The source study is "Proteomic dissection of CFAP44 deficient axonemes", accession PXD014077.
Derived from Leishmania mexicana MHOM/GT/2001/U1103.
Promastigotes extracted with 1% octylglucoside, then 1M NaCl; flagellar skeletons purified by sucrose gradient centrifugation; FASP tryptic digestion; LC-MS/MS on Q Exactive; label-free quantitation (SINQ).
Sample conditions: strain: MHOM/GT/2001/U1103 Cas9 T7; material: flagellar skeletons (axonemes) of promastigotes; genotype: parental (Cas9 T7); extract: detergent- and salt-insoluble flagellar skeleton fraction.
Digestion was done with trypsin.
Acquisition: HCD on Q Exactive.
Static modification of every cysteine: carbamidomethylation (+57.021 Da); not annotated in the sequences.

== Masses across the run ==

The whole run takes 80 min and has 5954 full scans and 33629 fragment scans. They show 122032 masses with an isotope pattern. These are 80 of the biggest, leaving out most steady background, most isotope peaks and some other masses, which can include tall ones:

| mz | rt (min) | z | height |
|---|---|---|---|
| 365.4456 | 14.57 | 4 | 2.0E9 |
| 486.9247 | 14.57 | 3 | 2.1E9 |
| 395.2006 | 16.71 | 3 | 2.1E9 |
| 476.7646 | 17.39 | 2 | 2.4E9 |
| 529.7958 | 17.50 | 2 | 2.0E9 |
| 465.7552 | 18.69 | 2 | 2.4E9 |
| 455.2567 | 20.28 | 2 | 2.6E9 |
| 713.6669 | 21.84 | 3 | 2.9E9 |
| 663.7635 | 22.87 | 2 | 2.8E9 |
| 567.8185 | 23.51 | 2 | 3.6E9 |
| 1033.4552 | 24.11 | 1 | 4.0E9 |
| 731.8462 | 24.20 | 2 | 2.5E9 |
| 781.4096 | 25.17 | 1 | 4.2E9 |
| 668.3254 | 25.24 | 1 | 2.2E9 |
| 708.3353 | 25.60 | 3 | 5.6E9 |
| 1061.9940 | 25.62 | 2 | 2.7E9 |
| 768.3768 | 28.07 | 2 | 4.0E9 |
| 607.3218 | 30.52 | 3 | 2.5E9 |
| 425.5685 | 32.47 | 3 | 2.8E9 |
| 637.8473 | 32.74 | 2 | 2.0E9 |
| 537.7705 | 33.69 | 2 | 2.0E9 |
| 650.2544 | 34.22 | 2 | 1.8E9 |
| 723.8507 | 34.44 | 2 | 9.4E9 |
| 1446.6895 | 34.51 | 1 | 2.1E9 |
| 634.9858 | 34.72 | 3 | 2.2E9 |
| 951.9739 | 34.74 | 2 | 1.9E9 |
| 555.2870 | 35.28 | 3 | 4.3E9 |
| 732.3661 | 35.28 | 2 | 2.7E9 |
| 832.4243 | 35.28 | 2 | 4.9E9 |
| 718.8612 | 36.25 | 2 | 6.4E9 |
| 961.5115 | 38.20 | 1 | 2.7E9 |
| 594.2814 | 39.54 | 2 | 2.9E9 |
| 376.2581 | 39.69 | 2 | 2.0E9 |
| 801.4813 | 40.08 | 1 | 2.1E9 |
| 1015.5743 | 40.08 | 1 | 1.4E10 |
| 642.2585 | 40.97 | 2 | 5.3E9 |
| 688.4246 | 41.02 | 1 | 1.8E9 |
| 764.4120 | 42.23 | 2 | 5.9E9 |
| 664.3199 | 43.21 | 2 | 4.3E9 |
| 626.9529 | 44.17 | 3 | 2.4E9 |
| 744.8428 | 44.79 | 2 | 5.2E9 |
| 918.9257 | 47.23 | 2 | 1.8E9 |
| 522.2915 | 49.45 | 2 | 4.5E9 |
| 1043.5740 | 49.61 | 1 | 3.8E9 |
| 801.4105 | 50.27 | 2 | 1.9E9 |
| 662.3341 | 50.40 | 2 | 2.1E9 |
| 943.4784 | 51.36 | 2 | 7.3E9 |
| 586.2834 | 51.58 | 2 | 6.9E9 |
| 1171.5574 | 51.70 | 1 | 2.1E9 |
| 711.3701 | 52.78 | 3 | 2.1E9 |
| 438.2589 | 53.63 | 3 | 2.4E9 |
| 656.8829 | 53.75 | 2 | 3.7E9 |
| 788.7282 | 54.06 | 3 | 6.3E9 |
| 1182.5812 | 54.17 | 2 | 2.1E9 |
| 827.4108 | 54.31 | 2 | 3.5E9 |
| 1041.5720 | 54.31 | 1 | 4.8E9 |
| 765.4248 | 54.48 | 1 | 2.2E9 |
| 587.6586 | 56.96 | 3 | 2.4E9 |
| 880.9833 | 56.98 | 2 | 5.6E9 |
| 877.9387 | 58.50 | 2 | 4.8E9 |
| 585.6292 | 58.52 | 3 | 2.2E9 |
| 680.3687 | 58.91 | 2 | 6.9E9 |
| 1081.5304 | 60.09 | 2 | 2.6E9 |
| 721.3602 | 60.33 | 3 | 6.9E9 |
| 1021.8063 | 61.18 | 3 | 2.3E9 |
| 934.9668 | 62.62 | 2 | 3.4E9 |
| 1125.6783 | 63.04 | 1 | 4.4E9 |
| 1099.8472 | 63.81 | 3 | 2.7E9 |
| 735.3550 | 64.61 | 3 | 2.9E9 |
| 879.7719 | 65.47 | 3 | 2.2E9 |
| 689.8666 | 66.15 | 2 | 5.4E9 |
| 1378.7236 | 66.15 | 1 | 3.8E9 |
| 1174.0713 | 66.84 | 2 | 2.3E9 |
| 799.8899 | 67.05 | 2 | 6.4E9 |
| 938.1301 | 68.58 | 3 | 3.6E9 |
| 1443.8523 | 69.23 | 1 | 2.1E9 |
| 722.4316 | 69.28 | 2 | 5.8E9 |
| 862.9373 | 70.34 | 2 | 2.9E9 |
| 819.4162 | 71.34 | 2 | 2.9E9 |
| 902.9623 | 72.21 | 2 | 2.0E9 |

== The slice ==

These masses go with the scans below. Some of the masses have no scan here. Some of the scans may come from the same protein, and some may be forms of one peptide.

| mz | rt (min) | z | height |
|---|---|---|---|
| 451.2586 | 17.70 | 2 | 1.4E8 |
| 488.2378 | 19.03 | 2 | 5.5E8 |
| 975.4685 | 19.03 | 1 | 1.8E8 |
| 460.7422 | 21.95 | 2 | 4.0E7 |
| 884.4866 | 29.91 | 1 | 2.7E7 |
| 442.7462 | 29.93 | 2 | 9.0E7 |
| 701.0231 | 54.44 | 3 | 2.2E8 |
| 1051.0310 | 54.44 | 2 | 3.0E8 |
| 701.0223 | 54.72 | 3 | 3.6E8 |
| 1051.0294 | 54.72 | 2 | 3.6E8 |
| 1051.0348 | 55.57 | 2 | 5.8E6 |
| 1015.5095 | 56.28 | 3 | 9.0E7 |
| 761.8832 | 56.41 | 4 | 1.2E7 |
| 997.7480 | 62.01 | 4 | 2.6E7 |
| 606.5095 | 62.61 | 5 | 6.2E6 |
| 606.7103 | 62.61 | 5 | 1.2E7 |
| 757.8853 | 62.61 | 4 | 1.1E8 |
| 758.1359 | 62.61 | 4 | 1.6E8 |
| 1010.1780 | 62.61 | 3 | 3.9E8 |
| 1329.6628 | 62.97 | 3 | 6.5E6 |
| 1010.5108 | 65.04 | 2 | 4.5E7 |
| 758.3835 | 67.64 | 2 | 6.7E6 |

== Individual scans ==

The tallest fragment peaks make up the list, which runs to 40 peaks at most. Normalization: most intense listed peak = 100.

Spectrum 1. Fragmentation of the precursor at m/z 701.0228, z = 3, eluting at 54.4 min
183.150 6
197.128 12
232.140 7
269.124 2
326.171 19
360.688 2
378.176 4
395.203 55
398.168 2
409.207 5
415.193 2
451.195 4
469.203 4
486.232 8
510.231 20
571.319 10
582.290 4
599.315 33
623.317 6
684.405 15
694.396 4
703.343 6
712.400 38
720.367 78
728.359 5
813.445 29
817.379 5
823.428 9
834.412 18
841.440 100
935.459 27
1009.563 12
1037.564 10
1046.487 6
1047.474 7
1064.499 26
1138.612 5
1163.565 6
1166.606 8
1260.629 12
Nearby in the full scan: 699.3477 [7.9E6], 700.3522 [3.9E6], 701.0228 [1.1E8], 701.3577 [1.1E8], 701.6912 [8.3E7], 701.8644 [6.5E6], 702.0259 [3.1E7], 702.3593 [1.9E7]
ID: EREALLEPVETNPLDYGR, almost certain
Source protein: Uncharacterized protein (LMXM_32_2440, E9B483)
Peak annotations: internal PV at 197.128 | y2+ at 232.140 | b2-NH3+ at 269.124 | internal EPV at 326.171 | y6++ at 360.688 | y3-NH3+ at 378.176 | y3+ at 395.203 | b3-NH3+ at 398.168 | b3+ at 415.193 | b4-NH3+ at 469.203 | b4+ at 486.232 | y4+ at 510.231 | a5+ at 571.319 | y10++ at 582.290 | b5+ at 599.315 | y5+ at 623.317 | a6+ at 684.405 | b6-H2O+ at 694.396 | y6-NH3+ at 703.343 | b6+ at 712.400 | y6+ at 720.367 | a7+ at 813.445 | y7-NH3+ at 817.379 | b7-H2O+ at 823.428 | y7+ at 834.412 | b7+ at 841.440 | y8+ at 935.459 | a9+ at 1009.563 | b9+ at 1037.564 | y9-H2O+ at 1046.487 | y9-NH3+ at 1047.474 | y9+ at 1064.499 | a10+ at 1138.612 | y10+ at 1163.565 | b10+ at 1166.606 | y11+ at 1260.629

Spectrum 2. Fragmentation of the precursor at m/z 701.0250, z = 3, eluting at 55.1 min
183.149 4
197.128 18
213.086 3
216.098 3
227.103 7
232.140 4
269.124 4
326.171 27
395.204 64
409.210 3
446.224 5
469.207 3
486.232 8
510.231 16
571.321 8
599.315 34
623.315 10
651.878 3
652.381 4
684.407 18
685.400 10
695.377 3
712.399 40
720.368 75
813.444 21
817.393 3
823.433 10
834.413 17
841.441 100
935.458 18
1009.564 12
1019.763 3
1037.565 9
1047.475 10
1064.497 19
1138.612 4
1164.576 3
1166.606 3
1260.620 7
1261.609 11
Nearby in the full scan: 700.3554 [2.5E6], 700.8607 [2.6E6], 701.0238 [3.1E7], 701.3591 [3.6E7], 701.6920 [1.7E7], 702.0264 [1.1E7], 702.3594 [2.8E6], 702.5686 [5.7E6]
Same precursor as scan 1. The peaks in common include that scan's y3+, y4+, y5+, y6+, y7+, y8+, y9+ and y11+.
ID: EREALLEPVETNPLDYGR, almost certain
Source protein: Uncharacterized protein (LMXM_32_2440, E9B483)
Peak annotations: internal PV at 197.128 | internal TN at 216.098 | internal EP at 227.103 | y2+ at 232.140 | b2-NH3+ at 269.124 | internal EPV at 326.171 | y3+ at 395.204 | b4-NH3+ at 469.207 | b4+ at 486.232 | y4+ at 510.231 | a5+ at 571.321 | b5+ at 599.315 | y5+ at 623.315 | a6+ at 684.407 | b6-NH3+ at 695.377 | b6+ at 712.399 | y6+ at 720.368 | a7+ at 813.444 | b7-H2O+ at 823.433 | y7+ at 834.413 | b7+ at 841.441 | y8+ at 935.458 | a9+ at 1009.564 | b9+ at 1037.565 | y9-NH3+ at 1047.475 | y9+ at 1064.497 | a10+ at 1138.612 | b10+ at 1166.606 | y11+ at 1260.620

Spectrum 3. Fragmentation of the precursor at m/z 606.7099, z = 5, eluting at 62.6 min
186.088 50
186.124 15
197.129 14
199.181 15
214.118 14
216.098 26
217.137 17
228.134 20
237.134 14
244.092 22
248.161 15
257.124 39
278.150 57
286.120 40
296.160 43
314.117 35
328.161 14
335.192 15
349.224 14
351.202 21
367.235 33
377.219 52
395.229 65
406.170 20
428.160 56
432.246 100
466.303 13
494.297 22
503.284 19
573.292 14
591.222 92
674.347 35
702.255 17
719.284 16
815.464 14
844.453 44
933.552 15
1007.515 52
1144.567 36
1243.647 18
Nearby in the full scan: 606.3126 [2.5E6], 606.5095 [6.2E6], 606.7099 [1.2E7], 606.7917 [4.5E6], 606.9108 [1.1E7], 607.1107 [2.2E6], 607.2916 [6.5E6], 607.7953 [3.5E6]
ID: NAAATTNSQLLMDQLNVVHYGIGNAPSTK with an M+1 precursor, more likely than not
Source protein: Uncharacterized protein (LMXM_32_2440, E9B483), if the peptide is right
Peak annotations: b2+ at 186.088 | internal AAA at 214.118 | internal GIG at 228.134 | y2+ at 248.161 | b3+ at 257.124 | b4+ at 328.161 | y3+ at 335.192 | y4+ at 432.246 | y5+ at 503.284 | y7+ at 674.347 | y9+ at 844.453 | y10+ at 1007.515 | y11+ at 1144.567 | y12+ at 1243.647

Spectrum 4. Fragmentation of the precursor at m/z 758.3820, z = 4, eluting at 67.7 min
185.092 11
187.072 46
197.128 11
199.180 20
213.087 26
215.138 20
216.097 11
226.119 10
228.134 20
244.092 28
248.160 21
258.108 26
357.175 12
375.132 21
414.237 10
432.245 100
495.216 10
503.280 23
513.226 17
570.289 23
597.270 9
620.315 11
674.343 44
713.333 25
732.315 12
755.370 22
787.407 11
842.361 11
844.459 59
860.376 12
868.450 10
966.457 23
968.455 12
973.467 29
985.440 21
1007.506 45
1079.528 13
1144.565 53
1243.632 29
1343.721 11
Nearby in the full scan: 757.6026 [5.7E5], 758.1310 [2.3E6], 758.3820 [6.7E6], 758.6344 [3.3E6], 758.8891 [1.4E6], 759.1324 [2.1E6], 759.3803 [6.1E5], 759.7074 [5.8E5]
ID: N[Deamidated]AAATTNSQLLMDQLNVVHYGIGNAPSTK with an M+1 precursor, highly likely
Source protein: Uncharacterized protein (LMXM_32_2440, E9B483)
Peak annotations: internal PS at 185.092 | b2+ at 187.072 | internal TN at 216.097 | internal LN at 228.134 | internal DQ at 244.092 | y2+ at 248.160 | b3+ at 258.108 | internal DQL at 357.175 | internal MDQ at 375.132 | y4-H2O+ at 414.237 | y4+ at 432.245 | y5+ at 503.280 | b6-H2O+ at 513.226 | y7+ at 674.343 | b8+ at 732.315 | b9-H2O+ at 842.361 | y9+ at 844.459 | b9+ at 860.376 | b10+ at 973.467 | y10+ at 1007.506 | y11+ at 1144.565 | y12+ at 1243.632

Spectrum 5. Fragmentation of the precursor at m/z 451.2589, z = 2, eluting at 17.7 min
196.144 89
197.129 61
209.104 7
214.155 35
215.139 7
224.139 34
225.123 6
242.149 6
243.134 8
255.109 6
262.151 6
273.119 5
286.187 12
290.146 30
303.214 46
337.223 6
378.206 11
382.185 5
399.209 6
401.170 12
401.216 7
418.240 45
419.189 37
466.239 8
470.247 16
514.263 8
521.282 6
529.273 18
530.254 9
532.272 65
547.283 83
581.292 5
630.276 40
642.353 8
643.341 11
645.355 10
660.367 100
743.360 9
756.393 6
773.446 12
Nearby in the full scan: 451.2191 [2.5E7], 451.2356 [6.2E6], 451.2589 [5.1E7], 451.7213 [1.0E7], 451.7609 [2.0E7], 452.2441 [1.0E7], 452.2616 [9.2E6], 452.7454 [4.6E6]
ID: QLLEDRK, almost certain
Source protein: Uncharacterized protein (LMXM_32_2440, E9B483)
Peak annotations: a2+ at 214.155 | internal LE-CO at 215.139 | b2-H2O+ at 224.139 | b2-NH3+ at 225.123 | b2+ at 242.149 | internal LE at 243.134 | y2-NH3+ at 286.187 | y2+ at 303.214 | b3-H2O+ at 337.223 | b6++ at 378.206 | y3-NH3+ at 401.216 | y3+ at 418.240 | internal LEDR at 514.263 | y4-H2O+ at 529.273 | y4-NH3+ at 530.254 | y4+ at 547.283 | b5-H2O+ at 581.292 | y5-H2O+ at 642.353 | y5-NH3+ at 643.341 | y5+ at 660.367 | y6+ at 773.446

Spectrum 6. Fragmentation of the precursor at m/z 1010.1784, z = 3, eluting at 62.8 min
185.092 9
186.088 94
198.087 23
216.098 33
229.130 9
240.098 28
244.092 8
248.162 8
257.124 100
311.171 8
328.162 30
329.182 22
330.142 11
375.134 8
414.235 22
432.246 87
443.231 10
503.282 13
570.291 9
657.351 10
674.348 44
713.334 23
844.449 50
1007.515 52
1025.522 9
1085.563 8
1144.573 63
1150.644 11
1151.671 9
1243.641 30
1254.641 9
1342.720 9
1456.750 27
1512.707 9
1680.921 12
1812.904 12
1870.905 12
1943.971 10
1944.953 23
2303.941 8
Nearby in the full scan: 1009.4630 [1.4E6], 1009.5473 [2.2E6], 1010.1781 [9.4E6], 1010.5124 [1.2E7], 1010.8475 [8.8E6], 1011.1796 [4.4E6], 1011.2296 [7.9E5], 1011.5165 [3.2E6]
ID: NAAATTNSQLLMDQLNVVHYGIGNAPSTK, almost certain
Source protein: Uncharacterized protein (LMXM_32_2440, E9B483)
Peak annotations: internal PS at 185.092 | b2+ at 186.088 | internal TN-H2O at 198.087 | internal TN at 216.098 | a3+ at 229.130 | b3-NH3+ at 240.098 | internal DQ at 244.092 | y2+ at 248.162 | b3+ at 257.124 | internal SQL-H2O at 311.171 | b4+ at 328.162 | internal SQL at 329.182 | internal NSQ at 330.142 | internal MDQ at 375.134 | y4-H2O+ at 414.235 | y4+ at 432.246 | y5+ at 503.282 | y7+ at 674.348 | y9+ at 844.449 | y10+ at 1007.515 | b11+ at 1085.563 | y11+ at 1144.573 | y12+ at 1243.641 | y13+ at 1342.720 | y14+ at 1456.750 | y17+ at 1812.904 | y18+ at 1943.971

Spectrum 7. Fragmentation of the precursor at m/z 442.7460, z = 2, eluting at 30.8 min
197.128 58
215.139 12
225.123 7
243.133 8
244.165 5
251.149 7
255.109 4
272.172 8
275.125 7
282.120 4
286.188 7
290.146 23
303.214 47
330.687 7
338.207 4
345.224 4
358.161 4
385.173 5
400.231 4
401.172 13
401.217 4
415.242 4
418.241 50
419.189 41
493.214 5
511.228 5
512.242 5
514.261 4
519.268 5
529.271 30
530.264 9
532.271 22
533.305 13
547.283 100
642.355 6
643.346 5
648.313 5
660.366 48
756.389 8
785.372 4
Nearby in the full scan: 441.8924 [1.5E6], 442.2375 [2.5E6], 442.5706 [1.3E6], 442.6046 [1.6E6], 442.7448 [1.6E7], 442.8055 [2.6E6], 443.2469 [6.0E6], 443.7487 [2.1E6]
Relative to scan 5, the neutral mass is about 17.03 Da lighter. The peaks in common include that scan's y2+, y3+, y4+ and y5+. Moved by the same mass: that scan's b2+ to 225.123.
ID: [Gln->pyro-Glu]-QLLEDRK, almost certain
Source protein: Uncharacterized protein (LMXM_32_2440, E9B483)
Peak annotations: a2+ at 197.128 | internal LE-CO at 215.139 | b2+ at 225.123 | internal LE at 243.133 | y2-NH3+ at 286.188 | y2+ at 303.214 | y5++ at 330.687 | b3+ at 338.207 | internal LED at 358.161 | y3-H2O+ at 400.231 | y3-NH3+ at 401.217 | y3+ at 418.241 | internal LEDR at 514.261 | y4-H2O+ at 529.271 | y4+ at 547.283 | y5-H2O+ at 642.355 | y5-NH3+ at 643.346 | y5+ at 660.366

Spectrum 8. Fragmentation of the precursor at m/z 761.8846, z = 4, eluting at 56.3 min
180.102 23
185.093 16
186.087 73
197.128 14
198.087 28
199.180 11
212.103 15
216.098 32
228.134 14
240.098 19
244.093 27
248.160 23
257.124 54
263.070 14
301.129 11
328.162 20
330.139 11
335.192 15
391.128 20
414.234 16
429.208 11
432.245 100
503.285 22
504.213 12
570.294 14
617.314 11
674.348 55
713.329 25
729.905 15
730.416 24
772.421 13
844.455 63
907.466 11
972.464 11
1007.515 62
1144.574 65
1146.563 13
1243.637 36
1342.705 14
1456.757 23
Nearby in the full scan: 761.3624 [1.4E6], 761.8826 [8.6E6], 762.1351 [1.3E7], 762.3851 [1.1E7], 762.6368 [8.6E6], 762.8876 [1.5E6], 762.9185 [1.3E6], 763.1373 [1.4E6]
Compared with scan 6, this peptide measures about 16.00 Da heavier. Recurring here: that scan's y5+, y7+, y9+, y10+, y11+, y12+, y13+ and y14+.
ID: NAAATTNSQLLM[Oxidation]DQLNVVHYGIGNAPSTK, almost certain
Source protein: Uncharacterized protein (LMXM_32_2440, E9B483)
Peak annotations: internal PS at 185.093 | b2+ at 186.087 | internal TN-H2O at 198.087 | internal TN at 216.098 | internal LN at 228.134 | b3-NH3+ at 240.098 | internal DQ at 244.093 | y2+ at 248.160 | b3+ at 257.124 | internal M[Oxidation]D at 263.070 | internal HY at 301.129 | b4+ at 328.162 | internal NSQ at 330.139 | y3+ at 335.192 | internal M[Oxidation]DQ at 391.128 | y4-H2O+ at 414.234 | b5+ at 429.208 | y4+ at 432.245 | y5+ at 503.285 | internal LM[Oxidation]DQ at 504.213 | y6+ at 617.314 | y7+ at 674.348 | b8-H2O+ at 713.329 | y9+ at 844.455 | b10+ at 972.464 | y10+ at 1007.515 | y11+ at 1144.574 | y12+ at 1243.637 | y13+ at 1342.705 | y14+ at 1456.757

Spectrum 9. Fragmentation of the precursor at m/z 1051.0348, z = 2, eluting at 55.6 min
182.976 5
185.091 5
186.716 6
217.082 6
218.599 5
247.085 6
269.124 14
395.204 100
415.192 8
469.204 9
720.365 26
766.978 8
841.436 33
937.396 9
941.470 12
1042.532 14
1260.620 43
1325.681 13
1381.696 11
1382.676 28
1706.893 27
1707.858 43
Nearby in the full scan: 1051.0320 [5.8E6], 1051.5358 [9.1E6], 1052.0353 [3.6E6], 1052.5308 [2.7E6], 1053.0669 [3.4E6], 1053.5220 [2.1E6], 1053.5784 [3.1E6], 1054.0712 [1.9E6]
The same neutral mass as scan 2, at another charge and at about the same time. The peaks in common include that scan's b7+, y3+, y6+ and y11+.
ID: EREALLEPVETNPLDYGR, about even
Source protein: Uncharacterized protein (LMXM_32_2440, E9B483), if the peptide is right
Peak annotations: b2-NH3+ at 269.124 | y3+ at 395.204 | b3+ at 415.192 | b4-NH3+ at 469.204 | y6+ at 720.365 | b7+ at 841.436 | p-NH3++ at 1042.532 | y11+ at 1260.620 | b12+ at 1381.696

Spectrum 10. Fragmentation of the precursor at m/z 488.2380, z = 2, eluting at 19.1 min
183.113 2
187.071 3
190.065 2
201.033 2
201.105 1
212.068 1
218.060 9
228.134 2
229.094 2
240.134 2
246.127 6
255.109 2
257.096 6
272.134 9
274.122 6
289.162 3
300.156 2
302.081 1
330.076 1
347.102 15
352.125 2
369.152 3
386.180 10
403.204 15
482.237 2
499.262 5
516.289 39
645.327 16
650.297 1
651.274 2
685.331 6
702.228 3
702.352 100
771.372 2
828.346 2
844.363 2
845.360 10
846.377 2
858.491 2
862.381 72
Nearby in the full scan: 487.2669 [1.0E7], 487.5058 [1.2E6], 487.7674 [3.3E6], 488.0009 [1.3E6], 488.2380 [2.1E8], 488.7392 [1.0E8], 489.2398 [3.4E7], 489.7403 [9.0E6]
ID: ICGELNNR, almost certain
Source protein: Uncharacterized protein (LMXM_32_2440, E9B483)
Peak annotations: internal GE at 187.071 | internal CG-CO at 190.065 | internal CG at 218.060 | internal LN at 228.134 | internal NN at 229.094 | a2+ at 246.127 | y2-NH3+ at 272.134 | b2+ at 274.122 | y2+ at 289.162 | internal GEL at 300.156 | internal CGE at 347.102 | y3-NH3+ at 386.180 | y3+ at 403.204 | y4-NH3+ at 499.262 | y4+ at 516.289 | y5+ at 645.327 | y6-NH3+ at 685.331 | y6+ at 702.352 | y7-NH3+ at 845.360 | y7+ at 862.381

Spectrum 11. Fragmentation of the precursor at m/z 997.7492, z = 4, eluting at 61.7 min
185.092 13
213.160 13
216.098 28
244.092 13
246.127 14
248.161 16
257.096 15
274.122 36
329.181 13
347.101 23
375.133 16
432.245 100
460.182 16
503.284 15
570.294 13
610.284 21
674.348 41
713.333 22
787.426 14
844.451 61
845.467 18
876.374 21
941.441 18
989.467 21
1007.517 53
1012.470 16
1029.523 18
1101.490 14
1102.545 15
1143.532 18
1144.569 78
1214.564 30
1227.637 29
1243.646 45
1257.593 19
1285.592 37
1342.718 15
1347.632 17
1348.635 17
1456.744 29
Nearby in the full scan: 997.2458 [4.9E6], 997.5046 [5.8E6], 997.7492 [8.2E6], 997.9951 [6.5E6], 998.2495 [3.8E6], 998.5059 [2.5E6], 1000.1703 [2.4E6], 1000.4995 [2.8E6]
ID: ICGELNNRN[Deamidated]AAATTNSQLLMDQLNVVHYGIGNAPSTK with an M+2 precursor, less likely / ICGELNN[Deamidated]RNAAATTNSQLLMDQLNVVHYGIGNAPSTK with an M+2 precursor, less likely / ICGELN[Deamidated]NRNAAATTNSQLLMDQLNVVHYGIGNAPSTK with an M+2 precursor, less likely
Source protein: Uncharacterized protein (LMXM_32_2440, E9B483)
Peak annotations (best match): internal PS at 185.092 | internal TN at 216.098 | internal DQ at 244.092 | a2+ at 246.127 | y2+ at 248.161 | b2+ at 274.122 | internal SQL at 329.181 | internal CGE at 347.101 | internal MDQ at 375.133 | y4+ at 432.245 | b4+ at 460.182 | y5+ at 503.284 | y7+ at 674.348 | y8+ at 787.426 | y9+ at 844.451 | y10+ at 1007.517 | b10+ at 1143.532 | y11+ at 1144.569 | b11+ at 1214.564 | y12+ at 1243.646 | a12+ at 1257.593 | b12+ at 1285.592 | y13+ at 1342.718 | y14+ at 1456.744

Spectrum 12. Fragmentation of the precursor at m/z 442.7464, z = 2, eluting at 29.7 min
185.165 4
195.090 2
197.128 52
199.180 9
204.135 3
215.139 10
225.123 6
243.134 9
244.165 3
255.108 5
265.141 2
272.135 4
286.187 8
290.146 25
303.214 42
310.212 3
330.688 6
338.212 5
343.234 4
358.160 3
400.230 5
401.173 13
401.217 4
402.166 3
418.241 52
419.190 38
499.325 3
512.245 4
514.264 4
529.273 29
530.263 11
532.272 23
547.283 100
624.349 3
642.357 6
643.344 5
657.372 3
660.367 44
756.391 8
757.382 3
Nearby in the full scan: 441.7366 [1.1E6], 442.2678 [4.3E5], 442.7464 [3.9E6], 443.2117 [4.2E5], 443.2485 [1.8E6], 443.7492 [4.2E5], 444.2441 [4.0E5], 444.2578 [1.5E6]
The same precursor as scan 7. Recurring here: that scan's b2+, y2+, y3+, y4+, y5+ and y5++.
ID: [Gln->pyro-Glu]-QLLEDRK, almost certain
Source protein: Uncharacterized protein (LMXM_32_2440, E9B483)
Peak annotations: a2+ at 197.128 | internal LE-CO at 215.139 | b2+ at 225.123 | internal LE at 243.134 | y4-H2O++ at 265.141 | internal DR at 272.135 | y2-NH3+ at 286.187 | y2+ at 303.214 | a3+ at 310.212 | y5++ at 330.688 | internal LED at 358.160 | y3-H2O+ at 400.230 | y3-NH3+ at 401.217 | y3+ at 418.241 | internal LEDR at 514.264 | y4-H2O+ at 529.273 | y4+ at 547.283 | y5-H2O+ at 642.357 | y5-NH3+ at 643.344 | y5+ at 660.367

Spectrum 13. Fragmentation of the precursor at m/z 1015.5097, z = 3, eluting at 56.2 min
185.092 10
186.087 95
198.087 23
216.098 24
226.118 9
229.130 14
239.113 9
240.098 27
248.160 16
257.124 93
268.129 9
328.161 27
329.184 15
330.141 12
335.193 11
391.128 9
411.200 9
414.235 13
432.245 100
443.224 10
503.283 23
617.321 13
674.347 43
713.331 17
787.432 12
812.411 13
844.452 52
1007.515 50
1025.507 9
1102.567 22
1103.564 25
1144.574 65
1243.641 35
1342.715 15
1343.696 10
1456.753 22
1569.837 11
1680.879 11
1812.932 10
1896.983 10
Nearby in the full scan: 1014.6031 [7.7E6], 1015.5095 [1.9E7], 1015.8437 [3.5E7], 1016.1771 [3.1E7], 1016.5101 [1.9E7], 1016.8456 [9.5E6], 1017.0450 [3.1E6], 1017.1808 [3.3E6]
The same neutral mass as scan 8, at another charge and at about the same time. Recurring here: that scan's y6+, y7+, y9+, y10+, y11+, y12+, y13+ and y14+.
ID: NAAATTNSQLLM[Oxidation]DQLNVVHYGIGNAPSTK, almost certain
Source protein: Uncharacterized protein (LMXM_32_2440, E9B483)
Peak annotations: internal PS at 185.092 | b2+ at 186.087 | internal TN-H2O at 198.087 | internal TN at 216.098 | a3+ at 229.130 | b3-H2O+ at 239.113 | b3-NH3+ at 240.098 | y2+ at 248.160 | b3+ at 257.124 | b4+ at 328.161 | internal SQL at 329.184 | internal NSQ at 330.141 | y3+ at 335.193 | internal M[Oxidation]DQ at 391.128 | b5-H2O+ at 411.200 | y4-H2O+ at 414.235 | y4+ at 432.245 | internal NSQL at 443.224 | y5+ at 503.283 | y6+ at 617.321 | y7+ at 674.347 | y8+ at 787.432 | y9+ at 844.452 | y10+ at 1007.515 | y11+ at 1144.574 | y12+ at 1243.641 | y13+ at 1342.715 | y14+ at 1456.753 | y15+ at 1569.837 | y16-NH3+ at 1680.879 | y17+ at 1812.932

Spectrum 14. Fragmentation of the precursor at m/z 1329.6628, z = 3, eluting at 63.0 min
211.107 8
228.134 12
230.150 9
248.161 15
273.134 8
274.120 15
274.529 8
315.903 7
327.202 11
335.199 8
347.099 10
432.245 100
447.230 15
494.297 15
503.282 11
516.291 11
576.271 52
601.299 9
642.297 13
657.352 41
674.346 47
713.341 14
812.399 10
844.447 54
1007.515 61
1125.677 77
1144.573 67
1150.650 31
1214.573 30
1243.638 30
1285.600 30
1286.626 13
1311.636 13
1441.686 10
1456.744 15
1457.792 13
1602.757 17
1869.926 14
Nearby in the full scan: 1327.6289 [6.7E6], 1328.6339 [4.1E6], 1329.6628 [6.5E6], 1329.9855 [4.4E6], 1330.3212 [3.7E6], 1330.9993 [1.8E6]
ID: ICGELNNRN[Deamidated]AAATTNSQLLMDQLNVVHYGIGNAPSTK with an M+1 precursor, less likely / ICGELNN[Deamidated]RNAAATTNSQLLMDQLNVVHYGIGNAPSTK with an M+1 precursor, less likely / ICGELN[Deamidated]NRNAAATTNSQLLMDQLNVVHYGIGNAPSTK with an M+1 precursor, less likely / ICGELNNRNAAATTNSQLLMDQLNVVHYGIGNAPSTK with an M+2 precursor, less likely
Source protein: Uncharacterized protein (LMXM_32_2440, E9B483)
Peak annotations (best match): internal LN at 228.134 | y2-H2O+ at 230.150 | y2+ at 248.161 | b2+ at 274.120 | internal LNV at 327.202 | y3+ at 335.199 | internal CGE at 347.099 | y4+ at 432.245 | y5+ at 503.282 | y7+ at 674.346 | y9+ at 844.447 | y10+ at 1007.515 | y11+ at 1144.573 | b11+ at 1214.573 | y12+ at 1243.638 | b12+ at 1285.600 | y14+ at 1456.744 | b35++ at 1869.926

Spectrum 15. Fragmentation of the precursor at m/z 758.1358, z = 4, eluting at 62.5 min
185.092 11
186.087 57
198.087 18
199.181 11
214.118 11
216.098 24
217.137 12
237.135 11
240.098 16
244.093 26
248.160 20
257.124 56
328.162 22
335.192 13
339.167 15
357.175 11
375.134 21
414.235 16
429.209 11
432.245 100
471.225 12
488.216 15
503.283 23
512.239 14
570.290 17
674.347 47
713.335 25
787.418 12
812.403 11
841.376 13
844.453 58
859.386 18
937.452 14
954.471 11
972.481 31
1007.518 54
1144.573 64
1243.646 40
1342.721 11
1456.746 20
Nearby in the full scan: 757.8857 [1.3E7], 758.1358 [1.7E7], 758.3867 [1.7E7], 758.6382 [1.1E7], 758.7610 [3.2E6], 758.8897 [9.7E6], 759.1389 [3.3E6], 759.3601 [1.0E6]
ID: NAAATTNSQLLMDQLNVVHYGIGNAPSTK with an M+1 precursor, almost certain
Source protein: Uncharacterized protein (LMXM_32_2440, E9B483)
Peak annotations: internal PS at 185.092 | b2+ at 186.087 | internal TN-H2O at 198.087 | internal NV at 214.118 | internal TN at 216.098 | internal VH at 237.135 | b3-NH3+ at 240.098 | internal DQ at 244.093 | y2+ at 248.160 | b3+ at 257.124 | b4+ at 328.162 | y3+ at 335.192 | internal DQL at 357.175 | internal MDQ at 375.134 | y4-H2O+ at 414.235 | b5+ at 429.209 | y4+ at 432.245 | internal LMDQ at 488.216 | y5+ at 503.283 | b6-H2O+ at 512.239 | y7+ at 674.347 | b9-H2O+ at 841.376 | y9+ at 844.453 | b9+ at 859.386 | b10-H2O+ at 954.471 | b10+ at 972.481 | y10+ at 1007.518 | y11+ at 1144.573 | y12+ at 1243.646 | y13+ at 1342.721 | y14+ at 1456.746

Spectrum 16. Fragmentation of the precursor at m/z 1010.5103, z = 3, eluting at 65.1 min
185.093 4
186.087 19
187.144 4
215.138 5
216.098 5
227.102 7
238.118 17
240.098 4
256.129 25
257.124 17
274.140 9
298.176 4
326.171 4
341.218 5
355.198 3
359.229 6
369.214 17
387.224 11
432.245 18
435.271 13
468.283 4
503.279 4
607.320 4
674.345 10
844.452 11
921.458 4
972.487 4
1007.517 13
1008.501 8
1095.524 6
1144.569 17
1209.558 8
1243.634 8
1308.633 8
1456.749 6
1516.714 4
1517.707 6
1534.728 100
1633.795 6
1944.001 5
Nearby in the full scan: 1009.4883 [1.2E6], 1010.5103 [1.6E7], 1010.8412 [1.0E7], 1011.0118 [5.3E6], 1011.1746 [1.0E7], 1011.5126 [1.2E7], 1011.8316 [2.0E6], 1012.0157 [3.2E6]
ID: NAAATTNSQLLMDQLNVVHYGIGNAPSTK with an M+1 precursor, about even / NAAATTN[Deamidated]SQLLMDQLNVVHYGIGNAPSTK, less likely / NAAATTNSQ[Deamidated]LLMDQLNVVHYGIGNAPSTK, less likely
Source protein: Uncharacterized protein (LMXM_32_2440, E9B483)
Peak annotations (best match): b2+ at 186.087 | internal APS-H2O at 238.118 | b3-NH3+ at 240.098 | internal APS at 256.129 | b3+ at 257.124 | internal ATT at 274.140 | y4+ at 432.245 | y5+ at 503.279 | y7+ at 674.345 | y9+ at 844.452 | b10+ at 972.487 | y10+ at 1007.517 | y11+ at 1144.569 | y12+ at 1243.634 | y14+ at 1456.749

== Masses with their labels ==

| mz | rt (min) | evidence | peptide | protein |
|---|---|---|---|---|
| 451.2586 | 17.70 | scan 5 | QLLEDRK | Uncharacterized protein (E9B483) |
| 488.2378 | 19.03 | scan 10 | ICGELNNR | Uncharacterized protein (E9B483) |
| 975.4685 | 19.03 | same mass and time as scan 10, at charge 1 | ICGELNNR | Uncharacterized protein (E9B483) |
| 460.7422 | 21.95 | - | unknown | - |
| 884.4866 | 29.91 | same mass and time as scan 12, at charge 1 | [Gln->pyro-Glu]-QLLEDRK | Uncharacterized protein (E9B483) |
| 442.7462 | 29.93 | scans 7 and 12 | [Gln->pyro-Glu]-QLLEDRK | Uncharacterized protein (E9B483) |
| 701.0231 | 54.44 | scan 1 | EREALLEPVETNPLDYGR | Uncharacterized protein (E9B483) |
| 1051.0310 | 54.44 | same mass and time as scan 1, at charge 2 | EREALLEPVETNPLDYGR | Uncharacterized protein (E9B483) |
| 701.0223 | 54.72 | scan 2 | EREALLEPVETNPLDYGR | Uncharacterized protein (E9B483) |
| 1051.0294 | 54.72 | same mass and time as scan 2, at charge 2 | EREALLEPVETNPLDYGR | Uncharacterized protein (E9B483) |
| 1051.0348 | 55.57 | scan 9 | EREALLEPVETNPLDYGR (uncertain) | Uncharacterized protein (E9B483), if the peptide is right |
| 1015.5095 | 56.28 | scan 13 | NAAATTNSQLLM[Oxidation]DQLNVVHYGIGNAPSTK | Uncharacterized protein (E9B483) |
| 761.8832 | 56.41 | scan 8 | NAAATTNSQLLM[Oxidation]DQLNVVHYGIGNAPSTK | Uncharacterized protein (E9B483) |
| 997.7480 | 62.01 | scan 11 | ICGELNNRN[Deamidated]AAATTNSQLLMDQLNVVHYGIGNAPSTK with an M+2 precursor (uncertain) | Uncharacterized protein (E9B483) |
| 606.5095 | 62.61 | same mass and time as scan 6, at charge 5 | NAAATTNSQLLMDQLNVVHYGIGNAPSTK | Uncharacterized protein (E9B483) |
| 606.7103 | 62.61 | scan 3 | NAAATTNSQLLMDQLNVVHYGIGNAPSTK with an M+1 precursor (uncertain) | Uncharacterized protein (E9B483), if the peptide is right |
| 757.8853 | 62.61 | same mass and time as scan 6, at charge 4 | NAAATTNSQLLMDQLNVVHYGIGNAPSTK | Uncharacterized protein (E9B483) |
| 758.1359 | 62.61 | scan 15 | NAAATTNSQLLMDQLNVVHYGIGNAPSTK with an M+1 precursor | Uncharacterized protein (E9B483) |
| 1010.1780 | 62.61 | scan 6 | NAAATTNSQLLMDQLNVVHYGIGNAPSTK | Uncharacterized protein (E9B483) |
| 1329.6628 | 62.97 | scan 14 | ICGELNNRN[Deamidated]AAATTNSQLLMDQLNVVHYGIGNAPSTK with an M+1 precursor (uncertain) | Uncharacterized protein (E9B483) |
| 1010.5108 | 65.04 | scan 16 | NAAATTNSQLLMDQLNVVHYGIGNAPSTK with an M+1 precursor (uncertain) | Uncharacterized protein (E9B483) |
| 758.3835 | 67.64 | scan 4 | N[Deamidated]AAATTNSQLLMDQLNVVHYGIGNAPSTK with an M+1 precursor | Uncharacterized protein (E9B483) |

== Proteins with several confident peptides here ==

- Scans 1, 2, 4, 5, 6, 7, 8, 10, 11, 12, 13, 14, 15 and 16: 5 peptides of Uncharacterized protein (LMXM_32_2440, E9B483). These scans cover residues 306-367 of its 502 residues. Scans 3 and 9 may belong here too.